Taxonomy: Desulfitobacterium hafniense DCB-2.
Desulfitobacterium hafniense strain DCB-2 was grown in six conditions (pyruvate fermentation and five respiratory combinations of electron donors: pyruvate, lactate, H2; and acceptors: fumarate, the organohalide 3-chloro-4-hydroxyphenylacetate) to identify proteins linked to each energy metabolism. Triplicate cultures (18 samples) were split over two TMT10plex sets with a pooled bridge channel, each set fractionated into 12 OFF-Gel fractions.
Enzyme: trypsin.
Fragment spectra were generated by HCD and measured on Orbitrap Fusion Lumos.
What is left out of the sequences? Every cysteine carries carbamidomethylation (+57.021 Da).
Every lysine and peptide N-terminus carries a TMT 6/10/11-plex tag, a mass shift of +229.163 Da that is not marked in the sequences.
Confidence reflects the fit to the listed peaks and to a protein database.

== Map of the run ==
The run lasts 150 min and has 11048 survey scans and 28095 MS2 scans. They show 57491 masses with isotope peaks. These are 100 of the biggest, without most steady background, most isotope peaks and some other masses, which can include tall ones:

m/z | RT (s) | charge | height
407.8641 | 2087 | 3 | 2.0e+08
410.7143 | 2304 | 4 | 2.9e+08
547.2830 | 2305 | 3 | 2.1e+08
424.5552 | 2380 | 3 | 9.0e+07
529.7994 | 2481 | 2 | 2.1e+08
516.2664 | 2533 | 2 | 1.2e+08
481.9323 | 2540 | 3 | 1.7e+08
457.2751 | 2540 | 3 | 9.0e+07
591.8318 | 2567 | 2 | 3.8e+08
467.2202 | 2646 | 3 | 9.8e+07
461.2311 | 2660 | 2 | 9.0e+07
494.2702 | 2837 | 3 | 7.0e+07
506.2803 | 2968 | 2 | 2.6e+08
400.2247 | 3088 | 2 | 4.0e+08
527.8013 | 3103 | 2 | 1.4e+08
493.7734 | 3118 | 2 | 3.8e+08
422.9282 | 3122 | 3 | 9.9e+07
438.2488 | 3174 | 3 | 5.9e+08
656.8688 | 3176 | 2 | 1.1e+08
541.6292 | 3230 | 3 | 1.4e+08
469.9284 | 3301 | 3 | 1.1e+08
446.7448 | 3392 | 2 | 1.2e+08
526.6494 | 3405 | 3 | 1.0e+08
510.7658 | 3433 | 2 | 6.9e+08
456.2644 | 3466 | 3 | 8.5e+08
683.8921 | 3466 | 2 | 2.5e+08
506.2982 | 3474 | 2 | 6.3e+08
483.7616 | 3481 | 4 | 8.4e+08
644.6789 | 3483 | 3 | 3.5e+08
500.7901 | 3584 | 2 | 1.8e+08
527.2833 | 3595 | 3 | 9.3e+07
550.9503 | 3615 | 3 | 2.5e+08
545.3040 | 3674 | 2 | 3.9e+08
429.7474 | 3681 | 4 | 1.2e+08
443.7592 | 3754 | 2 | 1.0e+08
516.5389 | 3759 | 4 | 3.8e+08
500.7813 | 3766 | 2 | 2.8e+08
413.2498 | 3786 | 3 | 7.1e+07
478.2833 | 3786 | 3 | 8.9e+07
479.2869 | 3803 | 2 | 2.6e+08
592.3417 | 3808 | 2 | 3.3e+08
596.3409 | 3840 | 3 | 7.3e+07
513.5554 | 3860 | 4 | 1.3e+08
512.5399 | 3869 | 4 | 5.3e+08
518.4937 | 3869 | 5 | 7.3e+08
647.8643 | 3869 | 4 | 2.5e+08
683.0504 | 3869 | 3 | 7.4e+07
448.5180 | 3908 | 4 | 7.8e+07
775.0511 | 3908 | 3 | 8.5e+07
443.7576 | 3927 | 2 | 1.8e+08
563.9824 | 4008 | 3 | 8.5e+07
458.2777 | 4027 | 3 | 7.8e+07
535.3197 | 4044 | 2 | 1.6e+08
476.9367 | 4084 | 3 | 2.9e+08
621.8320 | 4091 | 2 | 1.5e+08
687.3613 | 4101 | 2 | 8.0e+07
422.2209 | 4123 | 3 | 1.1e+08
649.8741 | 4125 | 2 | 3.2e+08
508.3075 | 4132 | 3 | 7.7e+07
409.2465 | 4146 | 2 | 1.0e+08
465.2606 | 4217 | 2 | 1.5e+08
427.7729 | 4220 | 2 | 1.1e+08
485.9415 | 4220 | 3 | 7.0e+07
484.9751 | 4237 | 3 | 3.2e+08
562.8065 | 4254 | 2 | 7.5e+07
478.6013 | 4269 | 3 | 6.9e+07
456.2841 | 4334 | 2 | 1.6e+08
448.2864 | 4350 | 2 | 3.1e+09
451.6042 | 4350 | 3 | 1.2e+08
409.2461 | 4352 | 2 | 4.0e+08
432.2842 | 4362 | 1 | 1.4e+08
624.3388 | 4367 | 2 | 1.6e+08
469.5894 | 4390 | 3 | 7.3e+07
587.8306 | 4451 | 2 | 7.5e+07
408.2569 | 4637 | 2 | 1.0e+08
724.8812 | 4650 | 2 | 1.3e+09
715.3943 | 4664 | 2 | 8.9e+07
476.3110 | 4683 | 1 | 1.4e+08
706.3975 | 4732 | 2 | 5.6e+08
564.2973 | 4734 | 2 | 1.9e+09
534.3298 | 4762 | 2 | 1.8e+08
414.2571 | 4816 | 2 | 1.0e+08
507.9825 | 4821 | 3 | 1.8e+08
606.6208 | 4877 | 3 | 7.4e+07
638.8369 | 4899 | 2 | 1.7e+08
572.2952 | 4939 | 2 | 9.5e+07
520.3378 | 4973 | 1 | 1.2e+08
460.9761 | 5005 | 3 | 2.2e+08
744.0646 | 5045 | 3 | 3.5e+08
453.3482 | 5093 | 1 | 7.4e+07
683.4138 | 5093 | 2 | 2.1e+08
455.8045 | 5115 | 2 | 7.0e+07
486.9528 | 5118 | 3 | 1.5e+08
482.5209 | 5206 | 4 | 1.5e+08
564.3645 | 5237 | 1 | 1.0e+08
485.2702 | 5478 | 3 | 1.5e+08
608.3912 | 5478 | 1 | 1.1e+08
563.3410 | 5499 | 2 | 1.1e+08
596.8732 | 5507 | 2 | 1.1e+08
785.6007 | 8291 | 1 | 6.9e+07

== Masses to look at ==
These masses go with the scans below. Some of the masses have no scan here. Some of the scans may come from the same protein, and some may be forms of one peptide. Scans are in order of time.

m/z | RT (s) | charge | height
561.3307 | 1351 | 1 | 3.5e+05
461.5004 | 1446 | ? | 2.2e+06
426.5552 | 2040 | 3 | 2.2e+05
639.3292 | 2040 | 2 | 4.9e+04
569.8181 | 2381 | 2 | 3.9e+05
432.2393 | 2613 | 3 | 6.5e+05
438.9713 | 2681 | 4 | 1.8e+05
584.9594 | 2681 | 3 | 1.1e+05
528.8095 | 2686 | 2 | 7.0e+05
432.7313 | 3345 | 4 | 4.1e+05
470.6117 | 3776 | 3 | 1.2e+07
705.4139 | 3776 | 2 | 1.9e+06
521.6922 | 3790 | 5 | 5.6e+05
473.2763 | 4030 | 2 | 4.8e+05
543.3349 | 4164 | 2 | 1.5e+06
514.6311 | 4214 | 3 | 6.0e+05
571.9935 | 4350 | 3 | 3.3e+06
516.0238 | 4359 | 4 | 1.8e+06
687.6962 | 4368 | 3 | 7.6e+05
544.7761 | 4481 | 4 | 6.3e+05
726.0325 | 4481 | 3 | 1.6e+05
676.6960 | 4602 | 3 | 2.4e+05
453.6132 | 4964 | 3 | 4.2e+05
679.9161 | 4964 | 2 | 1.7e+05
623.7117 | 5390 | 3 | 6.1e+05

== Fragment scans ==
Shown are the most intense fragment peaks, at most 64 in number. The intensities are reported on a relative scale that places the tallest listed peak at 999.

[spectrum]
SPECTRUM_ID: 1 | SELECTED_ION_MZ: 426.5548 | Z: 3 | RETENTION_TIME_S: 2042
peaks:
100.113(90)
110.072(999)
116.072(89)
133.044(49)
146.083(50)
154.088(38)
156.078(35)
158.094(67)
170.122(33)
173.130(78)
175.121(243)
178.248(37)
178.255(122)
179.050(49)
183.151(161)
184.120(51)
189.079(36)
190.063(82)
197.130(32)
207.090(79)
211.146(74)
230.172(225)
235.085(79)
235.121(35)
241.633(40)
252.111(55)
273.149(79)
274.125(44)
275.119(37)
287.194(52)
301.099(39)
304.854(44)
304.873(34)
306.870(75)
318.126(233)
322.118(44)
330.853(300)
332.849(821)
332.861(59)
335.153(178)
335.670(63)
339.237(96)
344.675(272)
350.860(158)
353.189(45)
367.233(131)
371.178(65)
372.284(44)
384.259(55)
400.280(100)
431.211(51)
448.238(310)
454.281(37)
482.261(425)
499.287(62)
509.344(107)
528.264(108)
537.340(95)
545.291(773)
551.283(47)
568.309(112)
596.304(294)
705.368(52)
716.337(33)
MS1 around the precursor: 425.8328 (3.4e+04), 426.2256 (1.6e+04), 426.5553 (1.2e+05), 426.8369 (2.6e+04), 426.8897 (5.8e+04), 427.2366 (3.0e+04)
What each peak is: imm. H (110.072), imm. C(cam) (133.044), y(1)-NH3 (158.094), y(1) (175.121), int PL-CO (183.151), b(1)++ (184.120), int PL (211.146), intact tag (230.172), int HP (235.121), b(2)++ (241.633), int NH (252.111), y(4)++ (273.149), int LC (274.125), y(2)-NH3 (318.126), y(2) (335.153), a(1) (339.237), b(1) (367.233), int PLC (371.178), y(3)-NH3 (431.211), y(3) (448.238), b(2) (482.261), y(4)-NH3 (528.264), y(4) (545.291), a(3) (568.309), b(3) (596.304), b(4)-NH3 (716.337)
Candidate: HDNHPLCR
Match confidence: 99%
Alternatives: none close
From: DEAD/DEAH box helicase domain protein (Dhaf_0631, B8FV51)

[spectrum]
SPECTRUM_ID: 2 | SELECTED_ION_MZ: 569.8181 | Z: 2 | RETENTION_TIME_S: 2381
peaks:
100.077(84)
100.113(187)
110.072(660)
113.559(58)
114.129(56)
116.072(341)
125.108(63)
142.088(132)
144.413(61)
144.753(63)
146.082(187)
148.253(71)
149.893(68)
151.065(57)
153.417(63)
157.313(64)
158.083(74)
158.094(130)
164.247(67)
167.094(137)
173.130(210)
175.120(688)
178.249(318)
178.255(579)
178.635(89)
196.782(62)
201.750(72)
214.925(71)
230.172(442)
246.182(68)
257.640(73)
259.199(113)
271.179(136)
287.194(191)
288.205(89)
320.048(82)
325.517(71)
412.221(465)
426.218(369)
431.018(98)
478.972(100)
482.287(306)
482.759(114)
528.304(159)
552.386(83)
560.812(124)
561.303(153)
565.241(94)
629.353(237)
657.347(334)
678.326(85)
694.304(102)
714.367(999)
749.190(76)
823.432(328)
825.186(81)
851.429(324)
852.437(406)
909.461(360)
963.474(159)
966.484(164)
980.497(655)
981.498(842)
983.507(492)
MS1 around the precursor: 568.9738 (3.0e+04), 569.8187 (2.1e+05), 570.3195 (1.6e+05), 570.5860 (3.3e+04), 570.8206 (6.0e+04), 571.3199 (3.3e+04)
What each peak is: imm. H (110.072), y(1)-NH3 (158.094), y(1) (175.120), intact tag (230.172), a(1) (259.199), y(2)-NH3 (271.179), b(1) (287.194), y(2) (288.205), b(7)++ (426.218), y(4) (482.287), b(8)++ (482.759), b(4) (528.304), parent-H2O++ (560.812), parent-NH3++ (561.303), int PSGEGH (565.241), a(5) (629.353), b(5) (657.347), b(6) (714.367), a(7) (823.432), b(7) (851.429), y(8) (852.437)
Candidate: GPSGEGHIR
Match confidence: 98%
Alternatives: none close
From: Aminotransferase (Dhaf_2403, B8FTJ7)

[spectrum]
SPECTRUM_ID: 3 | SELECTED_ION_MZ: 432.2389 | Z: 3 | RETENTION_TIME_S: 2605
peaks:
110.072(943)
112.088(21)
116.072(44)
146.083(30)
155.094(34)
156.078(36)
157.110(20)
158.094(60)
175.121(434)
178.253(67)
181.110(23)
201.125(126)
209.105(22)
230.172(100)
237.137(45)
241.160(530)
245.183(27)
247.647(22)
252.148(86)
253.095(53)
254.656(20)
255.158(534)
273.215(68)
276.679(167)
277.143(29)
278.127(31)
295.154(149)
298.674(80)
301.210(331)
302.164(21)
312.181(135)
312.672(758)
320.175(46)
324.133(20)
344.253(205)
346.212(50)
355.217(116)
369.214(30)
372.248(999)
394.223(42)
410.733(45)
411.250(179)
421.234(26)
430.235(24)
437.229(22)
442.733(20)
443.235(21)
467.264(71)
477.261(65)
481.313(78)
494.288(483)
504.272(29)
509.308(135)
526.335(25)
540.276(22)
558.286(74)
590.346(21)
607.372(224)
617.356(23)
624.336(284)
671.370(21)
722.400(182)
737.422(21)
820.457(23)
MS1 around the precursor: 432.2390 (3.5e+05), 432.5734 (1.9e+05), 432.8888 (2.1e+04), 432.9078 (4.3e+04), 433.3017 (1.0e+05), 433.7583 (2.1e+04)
What each peak is: imm. H (110.072), imm. R-NH3 (112.088), y(1)-H2O (157.110), y(1)-NH3 (158.094), y(1) (175.121), int AH-CO (181.110), int AH (209.105), intact tag (230.172), int VH (237.137), int HD (253.095), b(3)++ (255.158), a(1) (273.215), y(2)-NH3 (295.154), b(1) (301.210), y(2) (312.181), b(4)++ (312.672), int AHD (324.133), a(2) (344.253), b(5)++ (369.214), b(2) (372.248), y(3)-NH3 (394.223), y(3) (411.250), b(6)++ (442.733), b(6)++ isotope (443.235), a(3) (481.313), y(4)-CH4SO (494.288), b(3) (509.308), y(4)-H2O (540.276), y(4) (558.286), y(5)-CH4SO (607.372), b(4) (624.336), y(5) (671.370), y(6)-CH4SO (722.400), b(5) (737.422), b(6)-CH4SO (820.457)
Candidate: AAHDIM[+15.9949]VHR
Match confidence: 99%
Alternatives: none close
From: Transcriptional regulator, CdaR (Dhaf_2070, B8FRW9)

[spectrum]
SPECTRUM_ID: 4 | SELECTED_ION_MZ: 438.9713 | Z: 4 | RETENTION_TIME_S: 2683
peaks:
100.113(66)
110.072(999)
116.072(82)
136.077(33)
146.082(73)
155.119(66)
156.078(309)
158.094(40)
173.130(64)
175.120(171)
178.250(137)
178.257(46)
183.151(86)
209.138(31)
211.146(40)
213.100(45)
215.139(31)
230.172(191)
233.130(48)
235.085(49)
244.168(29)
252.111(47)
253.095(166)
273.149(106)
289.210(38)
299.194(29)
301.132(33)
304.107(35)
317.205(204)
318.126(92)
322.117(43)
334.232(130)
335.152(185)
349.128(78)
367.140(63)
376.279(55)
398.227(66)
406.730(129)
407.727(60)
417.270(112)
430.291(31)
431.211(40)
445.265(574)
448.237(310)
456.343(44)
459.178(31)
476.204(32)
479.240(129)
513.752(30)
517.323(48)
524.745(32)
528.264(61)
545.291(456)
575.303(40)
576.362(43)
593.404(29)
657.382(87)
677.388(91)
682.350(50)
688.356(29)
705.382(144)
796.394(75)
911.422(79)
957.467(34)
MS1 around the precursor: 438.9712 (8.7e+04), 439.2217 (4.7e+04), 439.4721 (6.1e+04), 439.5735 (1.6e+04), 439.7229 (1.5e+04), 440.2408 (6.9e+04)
Against scan 1, this peptide measures about 475.21 Da heavier. The peaks in common include that scan's y(1), y(2), y(3), y(4) and y(4)++. Shifted by that mass, divided by the ion's charge: that scan's b(2) to 957.467 (b(6) here), b(2)++ to 479.240 (b(6)++ here).
What each peak is: imm. H (110.072), imm. Y (136.077), y(1)-NH3 (158.094), y(1) (175.120), int PL-CO (183.151), int PL (211.146), intact tag (230.172), int NH (252.111), int HD (253.095), y(4)++ (273.149), a(1) (289.210), int YH (301.132), b(1) (317.205), y(2)-NH3 (318.126), y(2) (335.152), int HDN (367.140), a(2) (417.270), y(3)-NH3 (431.211), b(2) (445.265), y(3) (448.237), b(6)++ (479.240), y(8)++ (524.745), y(4)-NH3 (528.264), y(4) (545.291), a(4) (677.388), y(5) (682.350), b(4)-NH3 (688.356), b(4) (705.382), y(6) (796.394), y(7) (911.422), b(6) (957.467)
Candidate: SQPYHDNHPLCR
Match confidence: 99%
Alternatives: none close
From: DEAD/DEAH box helicase domain protein (Dhaf_0631, B8FV51)

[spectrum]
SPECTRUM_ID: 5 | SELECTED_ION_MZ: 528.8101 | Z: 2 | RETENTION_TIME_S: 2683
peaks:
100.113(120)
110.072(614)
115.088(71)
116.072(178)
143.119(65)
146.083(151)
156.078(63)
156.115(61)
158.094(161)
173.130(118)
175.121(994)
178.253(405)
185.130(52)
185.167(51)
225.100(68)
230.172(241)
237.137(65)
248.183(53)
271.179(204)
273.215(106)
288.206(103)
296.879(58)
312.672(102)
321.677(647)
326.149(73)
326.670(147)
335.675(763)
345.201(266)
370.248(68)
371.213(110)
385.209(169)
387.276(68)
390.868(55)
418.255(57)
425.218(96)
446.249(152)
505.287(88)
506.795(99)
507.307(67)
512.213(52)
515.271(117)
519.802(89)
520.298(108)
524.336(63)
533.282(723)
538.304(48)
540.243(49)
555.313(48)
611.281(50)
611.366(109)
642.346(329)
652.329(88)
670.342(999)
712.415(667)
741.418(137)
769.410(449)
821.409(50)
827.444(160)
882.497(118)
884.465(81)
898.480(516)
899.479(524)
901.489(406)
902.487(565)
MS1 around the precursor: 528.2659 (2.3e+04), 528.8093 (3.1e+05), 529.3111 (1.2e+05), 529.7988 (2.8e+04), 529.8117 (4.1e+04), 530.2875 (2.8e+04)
What each peak is: imm. H (110.072), y(1)-NH3 (158.094), y(1) (175.121), int SH (225.100), intact tag (230.172), int HV (237.137), y(2)-NH3 (271.179), y(2) (288.206), int TSH (326.149), b(4)-H2O++ (326.670), b(4)++ (335.675), b(1) (345.201), y(3)-NH3 (370.248), b(5)++ (385.209), y(3) (387.276), a(2) (418.255), int TSHV (425.218), b(2) (446.249), a(3) (505.287), y(4)-NH3 (507.307), b(3)-H2O (515.271), parent-H2O++ (519.802), parent-NH3++ (520.298), y(4) (524.336), b(3) (533.282), y(5) (611.366), a(4) (642.346), b(4)-H2O (652.329), b(4) (670.342), y(6) (712.415), a(5) (741.418), b(5) (769.410), b(6) (882.497)
Candidate: DTSHVIR
Match confidence: 50%
Alternatives: DTSHVLR 50%
Mass alone cannot separate the I and L versions.
From: Sodium/proline symporter (Dhaf_1156, B8G100)

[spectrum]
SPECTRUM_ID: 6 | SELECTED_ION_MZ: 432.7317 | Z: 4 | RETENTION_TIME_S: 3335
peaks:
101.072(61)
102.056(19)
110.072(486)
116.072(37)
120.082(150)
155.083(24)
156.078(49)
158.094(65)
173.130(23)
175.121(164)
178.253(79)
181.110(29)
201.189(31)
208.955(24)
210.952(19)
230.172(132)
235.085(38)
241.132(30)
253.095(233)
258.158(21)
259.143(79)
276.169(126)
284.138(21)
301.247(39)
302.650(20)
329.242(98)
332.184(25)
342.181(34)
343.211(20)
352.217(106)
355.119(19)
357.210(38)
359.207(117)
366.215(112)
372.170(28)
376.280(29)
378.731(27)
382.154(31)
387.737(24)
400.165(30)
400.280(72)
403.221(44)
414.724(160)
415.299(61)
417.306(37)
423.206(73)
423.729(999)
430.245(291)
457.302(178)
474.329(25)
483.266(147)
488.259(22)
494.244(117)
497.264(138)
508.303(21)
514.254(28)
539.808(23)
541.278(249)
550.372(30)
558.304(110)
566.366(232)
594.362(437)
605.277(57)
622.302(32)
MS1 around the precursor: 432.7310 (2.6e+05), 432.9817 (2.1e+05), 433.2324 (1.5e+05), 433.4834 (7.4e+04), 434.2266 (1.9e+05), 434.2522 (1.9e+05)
What each peak is: imm. Q (101.072), imm. H (110.072), imm. F (120.082), y(1)-NH3 (158.094), y(1) (175.121), intact tag (230.172), int HD (253.095), y(2)-H2O (258.158), y(2)-NH3 (259.143), y(2) (276.169), a(1) (301.247), y(5)-H2O++ (302.650), b(1) (329.242), b(5)-H2O++ (357.210), y(3)-CH4SO (359.207), b(5)++ (366.215), int HDF (400.165), b(2) (400.280), b(6)-H2O++ (414.724), y(3) (423.206), b(6)++ (423.729), y(4)-CH4SO (430.245), b(3) (457.302), b(7)-H2O++ (488.259), y(4) (494.244), b(7)++ (497.264), y(5)-CH4SO (558.304), a(4) (566.366), b(4) (594.362), y(5)-NH3 (605.277), y(5) (622.302)
Candidate: VAGHHDFIQAM[+15.9949]TR
Match confidence: 99%
Alternatives: none close
From: Aminotransferase (Dhaf_2403, B8FTJ7)

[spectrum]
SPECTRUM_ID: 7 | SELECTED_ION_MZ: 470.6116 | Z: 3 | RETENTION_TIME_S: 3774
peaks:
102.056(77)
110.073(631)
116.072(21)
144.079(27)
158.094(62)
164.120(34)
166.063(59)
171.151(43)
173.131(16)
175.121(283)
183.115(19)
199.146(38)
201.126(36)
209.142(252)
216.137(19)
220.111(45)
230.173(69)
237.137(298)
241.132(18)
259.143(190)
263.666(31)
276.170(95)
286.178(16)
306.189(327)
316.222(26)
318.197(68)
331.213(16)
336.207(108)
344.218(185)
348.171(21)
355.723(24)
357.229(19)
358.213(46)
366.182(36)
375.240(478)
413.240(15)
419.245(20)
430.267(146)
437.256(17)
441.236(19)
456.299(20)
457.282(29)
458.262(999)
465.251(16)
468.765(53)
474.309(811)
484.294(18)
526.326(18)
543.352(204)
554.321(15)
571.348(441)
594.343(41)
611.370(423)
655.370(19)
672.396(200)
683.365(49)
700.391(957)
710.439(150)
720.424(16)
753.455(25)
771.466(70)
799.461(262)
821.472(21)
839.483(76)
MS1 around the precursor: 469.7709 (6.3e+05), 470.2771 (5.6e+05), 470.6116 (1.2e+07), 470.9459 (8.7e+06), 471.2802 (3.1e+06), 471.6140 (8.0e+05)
What each peak is: imm. E (102.056), imm. H (110.073), y(1)-NH3 (158.094), int VV-CO (171.151), int VT-CO (173.131), y(1) (175.121), int VT-H2O (183.115), int VV (199.146), int VT (201.126), int VH-CO (209.142), intact tag (230.173), int VH (237.137), y(2)-NH3 (259.143), y(2) (276.170), y(5)++ (306.189), a(1) (316.222), y(8)+++ (318.197), int VHV (336.207), b(1) (344.218), int EVH-H2O (348.171), y(6)++ (355.723), y(3)-H2O (357.229), y(3)-NH3 (358.213), int EVH (366.182), y(3) (375.240), a(2) (430.267), int HVVT (437.256), b(2)-NH3 (441.236), y(4)-H2O (456.299), y(4)-NH3 (457.282), b(2) (458.262), int EVHV (465.251), b(6)++ (468.765), y(4) (474.309), a(3) (543.352), b(3)-NH3 (554.321), b(3) (571.348), y(5)-NH3 (594.343), y(5) (611.370), a(4) (672.396), b(4)-NH3 (683.365), b(4) (700.391), y(6) (710.439), a(5) (771.466), b(5) (799.461), y(7)-H2O (821.472), y(7) (839.483)
Candidate: NNLEVHVVTR
Match confidence: 99%
Alternatives: none close
From: NAD-dependent epimerase/dehydratase (Dhaf_4183, B8FTU9)

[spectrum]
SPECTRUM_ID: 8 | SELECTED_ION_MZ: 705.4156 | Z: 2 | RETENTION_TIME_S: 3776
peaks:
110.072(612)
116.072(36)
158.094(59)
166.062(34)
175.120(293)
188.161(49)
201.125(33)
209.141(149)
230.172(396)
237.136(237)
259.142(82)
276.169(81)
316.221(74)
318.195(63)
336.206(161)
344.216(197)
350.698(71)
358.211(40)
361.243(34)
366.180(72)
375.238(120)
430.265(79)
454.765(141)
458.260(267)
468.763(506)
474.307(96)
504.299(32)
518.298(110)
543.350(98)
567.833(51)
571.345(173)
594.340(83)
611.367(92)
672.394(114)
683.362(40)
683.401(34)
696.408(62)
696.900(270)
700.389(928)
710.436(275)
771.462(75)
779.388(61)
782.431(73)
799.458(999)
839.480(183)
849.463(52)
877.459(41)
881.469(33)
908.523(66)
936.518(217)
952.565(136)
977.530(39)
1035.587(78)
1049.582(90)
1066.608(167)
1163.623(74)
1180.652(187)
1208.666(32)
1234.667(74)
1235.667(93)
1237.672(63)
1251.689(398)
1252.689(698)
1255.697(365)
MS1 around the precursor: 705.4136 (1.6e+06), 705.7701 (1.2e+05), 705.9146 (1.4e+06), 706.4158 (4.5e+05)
Same neutral mass as scan 7, at another charge and at about the same time. Shared peaks include that scan's b(6)++, y(1), y(2), y(3), y(4), y(5), y(6) and y(7).
What each peak is: imm. H (110.072), y(1)-NH3 (158.094), y(1) (175.120), int VT (201.125), int VH-CO (209.141), intact tag (230.172), int VH (237.136), y(2)-NH3 (259.142), y(2) (276.169), a(1) (316.221), int VHV (336.206), b(1) (344.216), y(3)-NH3 (358.211), int EVH (366.180), y(3) (375.238), a(2) (430.265), b(2) (458.260), b(6)++ (468.763), y(4) (474.307), b(7)++ (518.298), a(3) (543.350), b(8)++ (567.833), b(3) (571.345), y(5)-NH3 (594.340), y(5) (611.367), a(4) (672.394), b(4)-NH3 (683.362), parent-H2O++ (696.408), parent-NH3++ (696.900), b(4) (700.389), y(6) (710.436), a(5) (771.462), b(5)-NH3 (782.431), b(5) (799.458), y(7) (839.480), a(6) (908.523), b(6) (936.518), y(8) (952.565), b(7) (1035.587), y(9)-NH3 (1049.582), y(9) (1066.608)
Candidate: NNLEVHVVTR
Match confidence: 99%
Alternatives: none close
From: NAD-dependent epimerase/dehydratase (Dhaf_4183, B8FTU9)

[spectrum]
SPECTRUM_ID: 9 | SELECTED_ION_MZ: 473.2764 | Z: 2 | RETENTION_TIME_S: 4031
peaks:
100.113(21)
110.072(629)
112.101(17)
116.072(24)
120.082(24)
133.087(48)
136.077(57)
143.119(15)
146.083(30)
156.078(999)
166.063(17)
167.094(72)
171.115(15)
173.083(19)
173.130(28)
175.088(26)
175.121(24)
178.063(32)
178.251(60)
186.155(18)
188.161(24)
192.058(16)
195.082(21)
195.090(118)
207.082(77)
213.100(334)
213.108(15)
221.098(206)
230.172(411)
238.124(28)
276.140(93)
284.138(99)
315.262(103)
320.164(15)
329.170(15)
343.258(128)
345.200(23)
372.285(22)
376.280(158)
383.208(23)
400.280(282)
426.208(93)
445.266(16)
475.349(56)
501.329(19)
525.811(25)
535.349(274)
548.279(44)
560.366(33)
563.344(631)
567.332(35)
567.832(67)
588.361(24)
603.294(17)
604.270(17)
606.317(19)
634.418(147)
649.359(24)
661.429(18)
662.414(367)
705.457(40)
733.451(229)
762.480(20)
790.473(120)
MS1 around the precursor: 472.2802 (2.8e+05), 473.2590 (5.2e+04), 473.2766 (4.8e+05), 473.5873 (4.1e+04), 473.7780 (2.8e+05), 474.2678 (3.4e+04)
What each peak is: imm. H (110.072), imm. Y (136.077), int VA-CO (143.119), y(1) (156.078), int VA (171.115), y(2)-H2O (195.090), y(2) (213.100), intact tag (230.172), y(3) (284.138), a(1) (315.262), int GYV (320.164), b(1) (343.258), a(2) (372.285), y(4) (383.208), b(2) (400.280), a(3) (535.349), b(3) (563.344), y(6) (603.294), a(4) (634.418), b(4) (662.414), a(5) (705.457), b(5) (733.451), a(6) (762.480), b(6) (790.473)
Candidate: IGYVAGH
Match confidence: 98%
Alternatives: none close
From: Aminotransferase (Dhaf_2403, B8FTJ7)

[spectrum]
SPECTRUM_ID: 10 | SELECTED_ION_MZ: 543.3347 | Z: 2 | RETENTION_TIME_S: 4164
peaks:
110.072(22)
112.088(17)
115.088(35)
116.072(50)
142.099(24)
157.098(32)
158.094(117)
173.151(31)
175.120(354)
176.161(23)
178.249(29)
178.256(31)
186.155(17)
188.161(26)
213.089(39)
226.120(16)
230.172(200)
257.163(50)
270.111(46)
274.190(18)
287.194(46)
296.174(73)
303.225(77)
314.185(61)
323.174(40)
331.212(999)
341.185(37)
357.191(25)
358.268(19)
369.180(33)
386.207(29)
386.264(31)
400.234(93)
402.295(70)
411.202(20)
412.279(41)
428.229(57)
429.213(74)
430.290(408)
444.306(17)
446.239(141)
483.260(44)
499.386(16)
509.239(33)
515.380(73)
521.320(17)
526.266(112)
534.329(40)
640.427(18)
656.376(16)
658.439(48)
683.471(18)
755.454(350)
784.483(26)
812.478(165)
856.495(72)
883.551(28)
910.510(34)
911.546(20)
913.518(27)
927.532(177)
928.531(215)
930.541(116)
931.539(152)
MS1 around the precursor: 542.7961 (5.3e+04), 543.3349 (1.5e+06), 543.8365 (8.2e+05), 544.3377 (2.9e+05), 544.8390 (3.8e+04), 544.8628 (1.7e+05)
What each peak is: imm. R-NH3 (112.088), int GV (157.098), y(1)-NH3 (158.094), y(1) (175.120), int PN[+0.9840] (213.089), intact tag (230.172), y(2)-NH3 (257.163), int PN[+0.9840]G (270.111), y(2) (274.190), a(1) (303.225), y(3)-NH3 (314.185), y(3) (331.212), int PN[+0.9840]GV (369.180), a(2) (402.295), b(2)-H2O (412.279), y(4)-H2O (428.229), y(4)-NH3 (429.213), b(2) (430.290), y(4) (446.239), a(3) (515.380), y(5)-NH3 (526.266), parent-H2O++ (534.329), b(4) (640.427), y(6) (656.376), b(5) (755.454), a(6) (784.483), b(6) (812.478), a(7) (883.551), b(7) (911.546)
Candidate: TVLPN[+0.9840]GVR
Match confidence: 99%
Alternatives: none close
From: Peptidase M16 domain protein (Dhaf_3667, B8FQZ7)

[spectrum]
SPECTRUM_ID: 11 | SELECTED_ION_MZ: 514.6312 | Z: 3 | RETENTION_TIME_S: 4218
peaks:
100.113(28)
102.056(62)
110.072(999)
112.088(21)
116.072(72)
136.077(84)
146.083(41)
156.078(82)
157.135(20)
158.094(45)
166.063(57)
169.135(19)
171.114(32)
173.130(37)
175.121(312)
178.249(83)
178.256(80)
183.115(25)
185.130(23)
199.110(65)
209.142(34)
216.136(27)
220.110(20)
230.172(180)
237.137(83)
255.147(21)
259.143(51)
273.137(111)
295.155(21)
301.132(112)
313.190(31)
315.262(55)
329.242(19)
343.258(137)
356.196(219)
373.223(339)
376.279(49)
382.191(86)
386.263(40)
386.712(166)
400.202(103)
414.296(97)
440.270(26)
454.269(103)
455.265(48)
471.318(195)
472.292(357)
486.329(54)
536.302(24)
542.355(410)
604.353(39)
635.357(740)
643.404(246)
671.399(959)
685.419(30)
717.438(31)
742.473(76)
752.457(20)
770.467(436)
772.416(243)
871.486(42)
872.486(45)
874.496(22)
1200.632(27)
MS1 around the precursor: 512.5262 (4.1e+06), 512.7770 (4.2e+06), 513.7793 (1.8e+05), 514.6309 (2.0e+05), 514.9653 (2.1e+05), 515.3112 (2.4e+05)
What each peak is: imm. E (102.056), imm. H (110.072), imm. R-NH3 (112.088), imm. Y (136.077), y(1)-NH3 (158.094), int PT-CO (171.114), y(1) (175.121), int PT (199.110), int VH-CO (209.142), intact tag (230.172), int VH (237.137), y(2)-NH3 (259.143), int HY-CO (273.137), int HY (301.132), a(1) (315.262), b(1) (343.258), y(3)-NH3 (356.196), y(3) (373.223), y(6)++ (386.712), int VHY (400.202), b(2) (414.296), b(7)++ (454.269), y(4)-NH3 (455.265), b(3) (471.318), y(4) (472.292), b(4) (542.355), y(5) (635.357), a(5) (643.404), b(5) (671.399), a(6) (742.473), b(6)-H2O (752.457), b(6) (770.467), y(6) (772.416), y(7) (871.486), y(7) isotope (872.486)
Candidate: LAGAEVHYVPTR
Match confidence: 99%
Alternatives: none close
From: Aminotransferase (Dhaf_2403, B8FTJ7)

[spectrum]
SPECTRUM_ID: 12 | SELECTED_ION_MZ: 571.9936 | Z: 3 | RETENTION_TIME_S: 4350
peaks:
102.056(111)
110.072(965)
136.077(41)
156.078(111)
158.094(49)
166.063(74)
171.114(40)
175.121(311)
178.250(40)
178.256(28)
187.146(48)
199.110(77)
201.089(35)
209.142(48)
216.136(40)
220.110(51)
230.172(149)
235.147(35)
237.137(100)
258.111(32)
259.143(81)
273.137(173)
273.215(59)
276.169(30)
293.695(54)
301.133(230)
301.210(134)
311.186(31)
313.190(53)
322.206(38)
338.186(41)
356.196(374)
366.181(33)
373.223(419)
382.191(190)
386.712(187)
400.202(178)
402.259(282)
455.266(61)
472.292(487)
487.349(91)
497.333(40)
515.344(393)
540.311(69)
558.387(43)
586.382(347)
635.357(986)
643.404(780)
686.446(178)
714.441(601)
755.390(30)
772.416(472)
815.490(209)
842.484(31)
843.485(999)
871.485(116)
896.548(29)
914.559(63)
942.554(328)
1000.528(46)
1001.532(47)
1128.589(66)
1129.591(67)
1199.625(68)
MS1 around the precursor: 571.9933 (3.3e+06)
Against scan 11, the neutral mass is about 172.09 Da heavier. Shared peaks include that scan's y(1), y(3), y(4), y(5), y(6), y(6)++ and y(7). Moved by the same mass: that scan's b(1) to 515.344 (b(3) here), b(2) to 586.382 (b(4) here), b(3) to 643.404 (b(5) here), b(4) to 714.441 (b(6) here), b(5) to 843.485 (b(7) here).
What each peak is: imm. E (102.056), imm. H (110.072), imm. Y (136.077), y(1)-NH3 (158.094), int PT-CO (171.114), y(1) (175.121), int PT (199.110), int AE (201.089), int VH-CO (209.142), intact tag (230.172), int VH (237.137), int GAE (258.111), y(2)-NH3 (259.143), int HY-CO (273.137), a(1) (273.215), y(2) (276.169), int HY (301.133), b(1) (301.210), int LAGA (313.190), y(3)-NH3 (356.196), int EVH (366.181), y(3) (373.223), y(6)++ (386.712), int VHY (400.202), b(2) (402.259), y(4)-NH3 (455.266), y(4) (472.292), a(3) (487.349), b(3)-H2O (497.333), b(3) (515.344), b(9)++ (540.311), a(4) (558.387), b(4) (586.382), y(5) (635.357), b(5) (643.404), a(6) (686.446), b(6) (714.441), y(6)-NH3 (755.390), y(6) (772.416), a(7) (815.490), b(7) (843.485), y(7) (871.485), a(8) (914.559), b(8) (942.554), y(8) (1000.528), y(8) isotope (1001.532), y(10) (1128.589), y(10) isotope (1129.591), y(11) (1199.625)
Candidate: ATLAGAEVHYVPTR
Match confidence: 99%
Alternatives: none close
From: Aminotransferase (Dhaf_2403, B8FTJ7)

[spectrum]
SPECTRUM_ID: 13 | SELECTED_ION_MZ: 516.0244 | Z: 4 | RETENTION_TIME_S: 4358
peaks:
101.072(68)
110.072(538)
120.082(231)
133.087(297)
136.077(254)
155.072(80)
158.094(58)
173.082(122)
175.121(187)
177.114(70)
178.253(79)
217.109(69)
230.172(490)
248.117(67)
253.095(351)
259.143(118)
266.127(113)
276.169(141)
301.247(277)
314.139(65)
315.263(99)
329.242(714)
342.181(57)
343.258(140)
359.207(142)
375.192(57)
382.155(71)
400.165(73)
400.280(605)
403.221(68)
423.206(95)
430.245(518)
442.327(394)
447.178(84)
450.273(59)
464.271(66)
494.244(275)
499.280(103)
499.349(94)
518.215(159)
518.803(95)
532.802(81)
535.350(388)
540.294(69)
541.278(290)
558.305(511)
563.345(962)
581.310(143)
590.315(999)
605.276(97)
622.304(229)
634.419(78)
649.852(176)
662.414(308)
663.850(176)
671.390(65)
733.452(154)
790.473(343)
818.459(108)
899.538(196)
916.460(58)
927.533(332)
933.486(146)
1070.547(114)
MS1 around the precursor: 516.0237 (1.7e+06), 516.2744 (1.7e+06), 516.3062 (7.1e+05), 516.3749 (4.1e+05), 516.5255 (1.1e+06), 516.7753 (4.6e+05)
Compared with scan 6, this peptide measures about 333.17 Da heavier. Recurring here: that scan's y(1), y(2), y(3), y(4) and y(5). Shifted by that mass, divided by the ion's charge: scan 6's b(1) to 662.414 (b(4) here), b(2) to 733.452 (b(5) here), b(3) to 790.473 (b(6) here), b(4) to 927.533 (b(7) here), b(5)++ to 532.802 (b(8)++ here).
What each peak is: imm. Q (101.072), imm. H (110.072), imm. F (120.082), imm. Y (136.077), y(1)-NH3 (158.094), y(1) (175.121), intact tag (230.172), int HD (253.095), y(2)-NH3 (259.143), int AGH (266.127), y(2) (276.169), a(1) (315.263), b(1) (343.258), y(3)-CH4SO (359.207), int HDF (400.165), b(2) (400.280), y(3) (423.206), y(4)-CH4SO (430.245), int GHHD (447.178), b(7)++ (464.271), y(4) (494.244), b(8)++ (532.802), a(3) (535.350), y(5)-CH4SO (558.305), b(3) (563.345), b(9)-H2O++ (581.310), b(9)++ (590.315), y(5)-NH3 (605.276), y(5) (622.304), a(4) (634.419), b(4) (662.414), b(10)++ (663.850), y(6)-CH4SO (671.390), b(5) (733.452), b(6) (790.473), y(7)-CH4SO (818.459), a(7) (899.538), b(7) (927.533), y(8)-CH4SO (933.486), y(9)-CH4SO (1070.547)
Candidate: IGYVAGHHDFIQAM[+15.9949]TR
Match confidence: 99%
Alternatives: none close
From: Aminotransferase (Dhaf_2403, B8FTJ7)

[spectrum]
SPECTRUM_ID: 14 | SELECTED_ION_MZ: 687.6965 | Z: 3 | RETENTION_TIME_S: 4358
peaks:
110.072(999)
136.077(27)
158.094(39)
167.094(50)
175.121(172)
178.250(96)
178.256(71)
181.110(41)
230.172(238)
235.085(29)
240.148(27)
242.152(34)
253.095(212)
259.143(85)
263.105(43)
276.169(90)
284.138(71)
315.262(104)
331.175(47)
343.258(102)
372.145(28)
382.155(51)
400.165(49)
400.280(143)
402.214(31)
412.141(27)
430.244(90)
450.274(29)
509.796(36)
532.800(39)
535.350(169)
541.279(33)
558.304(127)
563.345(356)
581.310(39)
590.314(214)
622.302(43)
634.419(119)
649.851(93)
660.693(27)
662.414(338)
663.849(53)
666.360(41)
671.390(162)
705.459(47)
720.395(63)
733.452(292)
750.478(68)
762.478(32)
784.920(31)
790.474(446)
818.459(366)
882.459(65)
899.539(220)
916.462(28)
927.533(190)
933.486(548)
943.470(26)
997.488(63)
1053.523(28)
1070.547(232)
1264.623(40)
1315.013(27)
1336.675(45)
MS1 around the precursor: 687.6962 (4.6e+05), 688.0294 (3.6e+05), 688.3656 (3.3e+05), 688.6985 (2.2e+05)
Same neutral mass as scan 13, at another charge and at about the same time. Recurring here: that scan's b(6), b(7), b(8)++, b(9)++, b(10)++, y(1), y(2) and y(5).
What each peak is: imm. H (110.072), imm. Y (136.077), y(1)-NH3 (158.094), y(1) (175.121), intact tag (230.172), int IQ (242.152), int HD (253.095), y(2)-NH3 (259.143), int DF (263.105), y(2) (276.169), a(1) (315.262), b(1) (343.258), int HDF (400.165), b(2) (400.280), y(4)-CH4SO (430.244), b(8)++ (532.800), a(3) (535.350), y(5)-CH4SO (558.304), b(3) (563.345), b(9)-H2O++ (581.310), b(9)++ (590.314), y(5) (622.302), a(4) (634.419), b(4) (662.414), b(10)++ (663.849), parent-CH4SO+++ (666.360), y(6)-CH4SO (671.390), a(5) (705.459), b(11)++ (720.395), b(5) (733.452), a(6) (762.478), b(6) (790.474), y(7)-CH4SO (818.459), y(7) (882.459), a(7) (899.539), b(7) (927.533), y(8)-CH4SO (933.486), y(8) (997.488), y(9)-CH4SO (1070.547), y(11)-CH4SO (1264.623)
Candidate: IGYVAGHHDFIQAM[+15.9949]TR
Match confidence: 99%
Alternatives: none close
From: Aminotransferase (Dhaf_2403, B8FTJ7)

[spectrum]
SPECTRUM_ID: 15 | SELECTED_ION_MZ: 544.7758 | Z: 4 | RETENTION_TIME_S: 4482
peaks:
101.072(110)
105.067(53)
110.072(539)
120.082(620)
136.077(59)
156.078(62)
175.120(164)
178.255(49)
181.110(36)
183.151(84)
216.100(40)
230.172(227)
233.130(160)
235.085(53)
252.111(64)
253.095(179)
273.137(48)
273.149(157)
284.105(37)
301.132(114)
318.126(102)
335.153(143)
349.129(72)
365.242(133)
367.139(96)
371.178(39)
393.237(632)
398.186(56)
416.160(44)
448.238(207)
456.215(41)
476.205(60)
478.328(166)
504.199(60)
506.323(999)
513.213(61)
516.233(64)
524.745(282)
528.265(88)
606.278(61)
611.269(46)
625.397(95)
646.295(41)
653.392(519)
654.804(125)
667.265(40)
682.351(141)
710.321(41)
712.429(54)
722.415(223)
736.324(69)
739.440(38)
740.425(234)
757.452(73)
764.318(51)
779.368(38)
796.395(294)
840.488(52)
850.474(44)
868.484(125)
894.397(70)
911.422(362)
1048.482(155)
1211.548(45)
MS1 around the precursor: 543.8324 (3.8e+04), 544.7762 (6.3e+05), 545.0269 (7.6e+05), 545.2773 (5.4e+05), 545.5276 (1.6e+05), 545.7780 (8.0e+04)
Relative to scan 4, the neutral mass is about 423.22 Da heavier. Shared peaks include that scan's y(1), y(2), y(3), y(4)++, y(5), y(6), y(7) and y(8)++. Shifted by that mass: scan 4's b(1) to 740.425 (b(4) here), b(2) to 868.484 (b(5) here).
What each peak is: imm. Q (101.072), imm. H (110.072), imm. F (120.082), imm. Y (136.077), y(1) (175.120), int SQ (216.100), intact tag (230.172), int NH (252.111), int HD (253.095), int YH-CO (273.137), y(4)++ (273.149), int YH (301.132), y(2)-NH3 (318.126), y(2) (335.153), a(1) (365.242), int HDN (367.139), int PLC (371.178), b(1) (393.237), int PYH (398.186), int YHD (416.160), y(3) (448.238), y(7)++ (456.215), a(2) (478.328), int HDNH (504.199), b(2) (506.323), int PYHD (513.213), y(8)-NH3++ (516.233), y(8)++ (524.745), y(4)-NH3 (528.265), y(9)++ (606.278), a(3) (625.397), y(10)-NH3++ (646.295), b(3) (653.392), y(10)++ (654.804), y(5) (682.351), y(11)-NH3++ (710.321), a(4) (712.429), b(4)-H2O (722.415), b(4) (740.425), int PYHDNH (764.318), y(6)-NH3 (779.368), y(6) (796.395), a(5) (840.488), b(5)-H2O (850.474), b(5) (868.484), y(7)-NH3 (894.397), y(7) (911.422), y(8) (1048.482), y(9) (1211.548)
Candidate: YLFSQPYHDNHPLCR
Match confidence: 99%
Alternatives: none close
From: DEAD/DEAH box helicase domain protein (Dhaf_0631, B8FV51)

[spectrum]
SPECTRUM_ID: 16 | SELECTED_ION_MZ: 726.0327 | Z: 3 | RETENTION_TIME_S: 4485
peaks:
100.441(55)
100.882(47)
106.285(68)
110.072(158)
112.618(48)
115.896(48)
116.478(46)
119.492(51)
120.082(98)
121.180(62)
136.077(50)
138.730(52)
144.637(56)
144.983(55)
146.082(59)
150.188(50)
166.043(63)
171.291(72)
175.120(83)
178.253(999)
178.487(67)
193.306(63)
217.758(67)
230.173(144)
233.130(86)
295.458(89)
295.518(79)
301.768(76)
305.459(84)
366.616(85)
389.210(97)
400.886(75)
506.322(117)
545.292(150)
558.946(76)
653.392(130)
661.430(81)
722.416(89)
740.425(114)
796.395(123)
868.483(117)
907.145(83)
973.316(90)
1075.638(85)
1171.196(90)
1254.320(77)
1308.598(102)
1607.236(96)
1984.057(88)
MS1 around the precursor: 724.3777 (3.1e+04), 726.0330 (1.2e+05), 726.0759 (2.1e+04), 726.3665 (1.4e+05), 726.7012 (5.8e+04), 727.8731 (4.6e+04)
Same neutral mass as scan 15, at another charge and at about the same time. The peaks in common include that scan's b(2), b(3), b(4), b(5), y(1) and y(6).
What each peak is: imm. H (110.072), imm. F (120.082), imm. Y (136.077), y(1) (175.120), intact tag (230.173), b(2) (506.322), y(4) (545.292), b(3) (653.392), b(4)-H2O (722.416), b(4) (740.425), y(6) (796.395), b(5) (868.483), y(10) (1308.598)
Candidate: YLFSQPYHDNHPLCR
Match confidence: 99%
Alternatives: none close
From: DEAD/DEAH box helicase domain protein (Dhaf_0631, B8FV51)

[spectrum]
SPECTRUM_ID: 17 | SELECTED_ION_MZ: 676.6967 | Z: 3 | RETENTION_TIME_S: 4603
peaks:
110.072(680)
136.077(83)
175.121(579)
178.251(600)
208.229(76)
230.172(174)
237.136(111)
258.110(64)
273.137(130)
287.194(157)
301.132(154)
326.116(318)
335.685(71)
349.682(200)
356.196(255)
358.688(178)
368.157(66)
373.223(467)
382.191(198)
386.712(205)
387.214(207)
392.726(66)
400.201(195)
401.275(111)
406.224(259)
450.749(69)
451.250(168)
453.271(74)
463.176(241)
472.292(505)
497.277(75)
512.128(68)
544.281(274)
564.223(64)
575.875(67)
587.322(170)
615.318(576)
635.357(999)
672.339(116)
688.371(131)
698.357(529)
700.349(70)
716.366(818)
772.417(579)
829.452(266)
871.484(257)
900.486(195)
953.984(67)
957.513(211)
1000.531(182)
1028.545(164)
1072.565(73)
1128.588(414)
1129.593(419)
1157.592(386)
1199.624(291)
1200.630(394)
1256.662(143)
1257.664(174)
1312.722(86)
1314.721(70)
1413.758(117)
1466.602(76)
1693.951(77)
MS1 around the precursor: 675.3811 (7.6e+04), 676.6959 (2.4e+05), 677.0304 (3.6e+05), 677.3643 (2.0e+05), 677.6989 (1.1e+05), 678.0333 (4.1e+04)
Relative to scan 12, the neutral mass is about 314.11 Da heavier. Recurring here: that scan's y(4), y(5), y(6), y(6)++, y(7), y(8), y(10) and y(11). Shifted by that mass: scan 12's b(1) to 615.318 (b(4) here), b(2) to 716.366 (b(5) here), b(3) to 829.452 (b(6) here), b(4) to 900.486 (b(7) here), b(5) to 957.513 (b(8) here).
What each peak is: imm. H (110.072), imm. Y (136.077), y(1) (175.121), intact tag (230.172), int VH (237.136), int GAE (258.110), int HY-CO (273.137), b(1) (287.194), int HY (301.132), y(3)-NH3 (356.196), y(3) (373.223), y(6)++ (386.712), y(6)++ isotope (387.214), int VHY (400.201), y(4) (472.292), b(3) (544.281), a(4) (587.322), b(4) (615.318), y(5) (635.357), a(5) (688.371), b(5)-H2O (698.357), b(5) (716.366), y(6) (772.417), b(6) (829.452), y(7) (871.484), b(7) (900.486), b(8) (957.513), y(8) (1000.531), b(9) (1028.545), y(10) (1128.588), a(10) (1129.593), b(10) (1157.592), y(11) (1199.624), y(11) isotope (1200.630), b(11) (1256.662), b(11) isotope (1257.664), y(12) (1312.722), y(13) (1413.758)
Candidate: GPCATLAGAEVHYVPTR
Match confidence: 99%
Alternatives: none close
From: Aminotransferase (Dhaf_2403, B8FTJ7)

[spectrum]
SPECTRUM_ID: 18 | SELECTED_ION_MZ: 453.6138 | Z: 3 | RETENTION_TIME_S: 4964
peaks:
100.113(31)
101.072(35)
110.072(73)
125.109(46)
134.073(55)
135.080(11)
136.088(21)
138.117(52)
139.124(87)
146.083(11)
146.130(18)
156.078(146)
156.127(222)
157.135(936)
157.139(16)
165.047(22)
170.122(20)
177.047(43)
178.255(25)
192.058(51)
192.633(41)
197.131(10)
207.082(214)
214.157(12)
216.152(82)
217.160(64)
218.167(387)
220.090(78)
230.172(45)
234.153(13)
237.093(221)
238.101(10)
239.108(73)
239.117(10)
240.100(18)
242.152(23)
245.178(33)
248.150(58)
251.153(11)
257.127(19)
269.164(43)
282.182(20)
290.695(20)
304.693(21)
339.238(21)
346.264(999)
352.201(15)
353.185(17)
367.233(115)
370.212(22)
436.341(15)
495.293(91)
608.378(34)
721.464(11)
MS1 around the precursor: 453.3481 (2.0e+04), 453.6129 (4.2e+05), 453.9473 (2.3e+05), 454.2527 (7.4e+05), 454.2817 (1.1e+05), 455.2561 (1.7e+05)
What each peak is: imm. Q (101.072), imm. H (110.072), y(1) (156.078), intact tag (230.172), b(2)++ (248.150), y(2)-H2O (251.153), y(2) (269.164), b(3)++ (304.693), a(1) (339.238), b(1) (367.233), b(2) (495.293), b(3) (608.378), b(4) (721.464)
Candidate: HQLLQQILH
Match confidence: 70%
Alternatives: none close
From: ATPase AAA-type core domain-containing protein (Dhaf_4680, B8FXS6), if the peptide is right

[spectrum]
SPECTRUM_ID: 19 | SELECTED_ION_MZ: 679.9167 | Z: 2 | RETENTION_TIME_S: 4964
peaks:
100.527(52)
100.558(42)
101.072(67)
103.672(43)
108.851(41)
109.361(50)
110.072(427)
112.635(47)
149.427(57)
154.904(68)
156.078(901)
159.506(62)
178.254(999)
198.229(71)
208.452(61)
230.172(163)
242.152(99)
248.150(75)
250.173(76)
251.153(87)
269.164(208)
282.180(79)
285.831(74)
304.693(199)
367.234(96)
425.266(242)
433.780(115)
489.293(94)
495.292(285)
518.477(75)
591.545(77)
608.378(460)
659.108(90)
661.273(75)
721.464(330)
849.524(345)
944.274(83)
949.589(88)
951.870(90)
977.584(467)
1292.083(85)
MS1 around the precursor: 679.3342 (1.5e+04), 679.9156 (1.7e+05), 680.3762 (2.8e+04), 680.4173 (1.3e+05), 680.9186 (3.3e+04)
What each peak is: imm. Q (101.072), imm. H (110.072), y(1) (156.078), intact tag (230.172), int QL (242.152), y(2)-H2O (251.153), y(2) (269.164), b(1) (367.234), b(5)++ (425.266), b(6)++ (489.293), b(2) (495.292), b(3) (608.378), b(4) (721.464), b(5) (849.524), a(6) (949.589), b(6) (977.584)
Candidate: HQLLQQILH
Match confidence: 99%
Alternatives: none close
From: ATPase AAA-type core domain-containing protein (Dhaf_4680, B8FXS6)

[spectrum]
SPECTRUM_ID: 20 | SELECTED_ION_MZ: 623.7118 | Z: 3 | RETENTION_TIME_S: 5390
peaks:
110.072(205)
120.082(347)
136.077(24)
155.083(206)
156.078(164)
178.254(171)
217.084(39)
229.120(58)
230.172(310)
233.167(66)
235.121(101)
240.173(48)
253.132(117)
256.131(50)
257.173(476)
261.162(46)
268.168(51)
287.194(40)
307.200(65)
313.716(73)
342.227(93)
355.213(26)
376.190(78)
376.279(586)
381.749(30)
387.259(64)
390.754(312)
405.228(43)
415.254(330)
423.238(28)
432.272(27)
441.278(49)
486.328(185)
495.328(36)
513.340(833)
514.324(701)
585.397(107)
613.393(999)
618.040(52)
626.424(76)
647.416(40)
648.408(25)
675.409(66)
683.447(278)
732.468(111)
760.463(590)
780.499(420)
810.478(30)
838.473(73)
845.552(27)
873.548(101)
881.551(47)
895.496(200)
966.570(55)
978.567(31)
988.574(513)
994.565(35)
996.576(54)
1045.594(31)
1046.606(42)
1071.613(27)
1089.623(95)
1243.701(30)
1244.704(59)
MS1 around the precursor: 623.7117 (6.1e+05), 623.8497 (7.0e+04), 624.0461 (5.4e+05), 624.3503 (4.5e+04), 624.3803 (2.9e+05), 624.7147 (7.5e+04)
What each peak is: imm. H (110.072), imm. F (120.082), int PG (155.083), int DT (217.084), int LD (229.120), intact tag (230.172), int FL-CO (233.167), int TPG (256.131), y(2)++ (257.173), int FL (261.162), int PGI (268.168), b(1) (287.194), y(3)++ (313.716), y(4)++ (342.227), int FLD (376.190), y(1) (376.279), a(2) (387.259), y(5)++ (390.754), int PGIH (405.228), b(2) (415.254), y(6)-H2O++ (432.272), y(6)++ (441.278), a(3) (486.328), y(2)-H2O (495.328), y(2) (513.340), b(3) (514.324), a(4) (585.397), b(4) (613.393), parent-NH3+++ (618.040), y(3) (626.424), y(4) (683.447), a(5) (732.468), b(5) (760.463), y(5) (780.499), a(6) (845.552), b(6) (873.548), y(6) (881.551), y(7)-H2O (978.567), b(7) (988.574), y(7) (996.576), b(8)-H2O (1071.613), b(8) (1089.623), b(10) (1243.701)
Candidate: GQVVFLDTPGIHK
Match confidence: 99%
Alternatives: none close
From: GTPase Era (era, B8FUL0)

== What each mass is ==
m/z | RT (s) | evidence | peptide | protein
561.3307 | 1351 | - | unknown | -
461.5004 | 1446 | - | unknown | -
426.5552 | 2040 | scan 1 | HDNHPLCR | DEAD/DEAH box helicase domain protein (B8FV51)
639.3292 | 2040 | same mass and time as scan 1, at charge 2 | HDNHPLCR | DEAD/DEAH box helicase domain protein (B8FV51)
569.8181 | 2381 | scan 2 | GPSGEGHIR | Aminotransferase (B8FTJ7)
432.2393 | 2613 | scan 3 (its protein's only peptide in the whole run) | AAHDIM[+15.9949]VHR | Transcriptional regulator, CdaR (B8FRW9) (rests on one peptide)
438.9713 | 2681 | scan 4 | SQPYHDNHPLCR | DEAD/DEAH box helicase domain protein (B8FV51)
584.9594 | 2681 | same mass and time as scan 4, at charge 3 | SQPYHDNHPLCR | DEAD/DEAH box helicase domain protein (B8FV51)
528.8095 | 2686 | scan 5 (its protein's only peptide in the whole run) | DTSHVIR (I or L uncertain) | Sodium/proline symporter (B8G100) (rests on one peptide)
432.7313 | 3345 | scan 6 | VAGHHDFIQAM[+15.9949]TR | Aminotransferase (B8FTJ7)
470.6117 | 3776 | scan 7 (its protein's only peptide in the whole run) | NNLEVHVVTR | NAD-dependent epimerase/dehydratase (B8FTU9) (rests on one peptide)
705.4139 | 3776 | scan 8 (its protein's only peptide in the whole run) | NNLEVHVVTR | NAD-dependent epimerase/dehydratase (B8FTU9) (rests on one peptide)
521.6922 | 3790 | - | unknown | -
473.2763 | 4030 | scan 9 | IGYVAGH | Aminotransferase (B8FTJ7)
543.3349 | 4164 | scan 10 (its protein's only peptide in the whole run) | TVLPN[+0.9840]GVR | Peptidase M16 domain protein (B8FQZ7) (rests on one peptide)
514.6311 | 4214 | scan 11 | LAGAEVHYVPTR | Aminotransferase (B8FTJ7)
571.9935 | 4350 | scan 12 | ATLAGAEVHYVPTR | Aminotransferase (B8FTJ7)
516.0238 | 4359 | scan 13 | IGYVAGHHDFIQAM[+15.9949]TR | Aminotransferase (B8FTJ7)
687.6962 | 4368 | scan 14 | IGYVAGHHDFIQAM[+15.9949]TR | Aminotransferase (B8FTJ7)
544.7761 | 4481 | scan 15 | YLFSQPYHDNHPLCR | DEAD/DEAH box helicase domain protein (B8FV51)
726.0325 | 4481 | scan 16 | YLFSQPYHDNHPLCR | DEAD/DEAH box helicase domain protein (B8FV51)
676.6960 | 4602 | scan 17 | GPCATLAGAEVHYVPTR | Aminotransferase (B8FTJ7)
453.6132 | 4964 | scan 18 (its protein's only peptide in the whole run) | HQLLQQILH (uncertain) | ATPase AAA-type core domain-containing protein (B8FXS6), if the peptide is right (rests on one peptide)
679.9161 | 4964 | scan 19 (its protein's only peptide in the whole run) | HQLLQQILH | ATPase AAA-type core domain-containing protein (B8FXS6) (rests on one peptide)
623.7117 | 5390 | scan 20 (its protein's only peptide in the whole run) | GQVVFLDTPGIHK | era (rests on one peptide)

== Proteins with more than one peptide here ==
- Scans 1, 4, 15 and 16: 3 peptides of DEAD/DEAH box helicase domain protein (Dhaf_0631, B8FV51). These scans cover residues 1494-1508 of its 1740 residues.
- Scans 2, 6, 9, 11, 12, 13, 14 and 17: 7 peptides of Aminotransferase (Dhaf_2403, B8FTJ7). These scans cover residues 127-143, 243-258 and 353-361 of its 387 residues.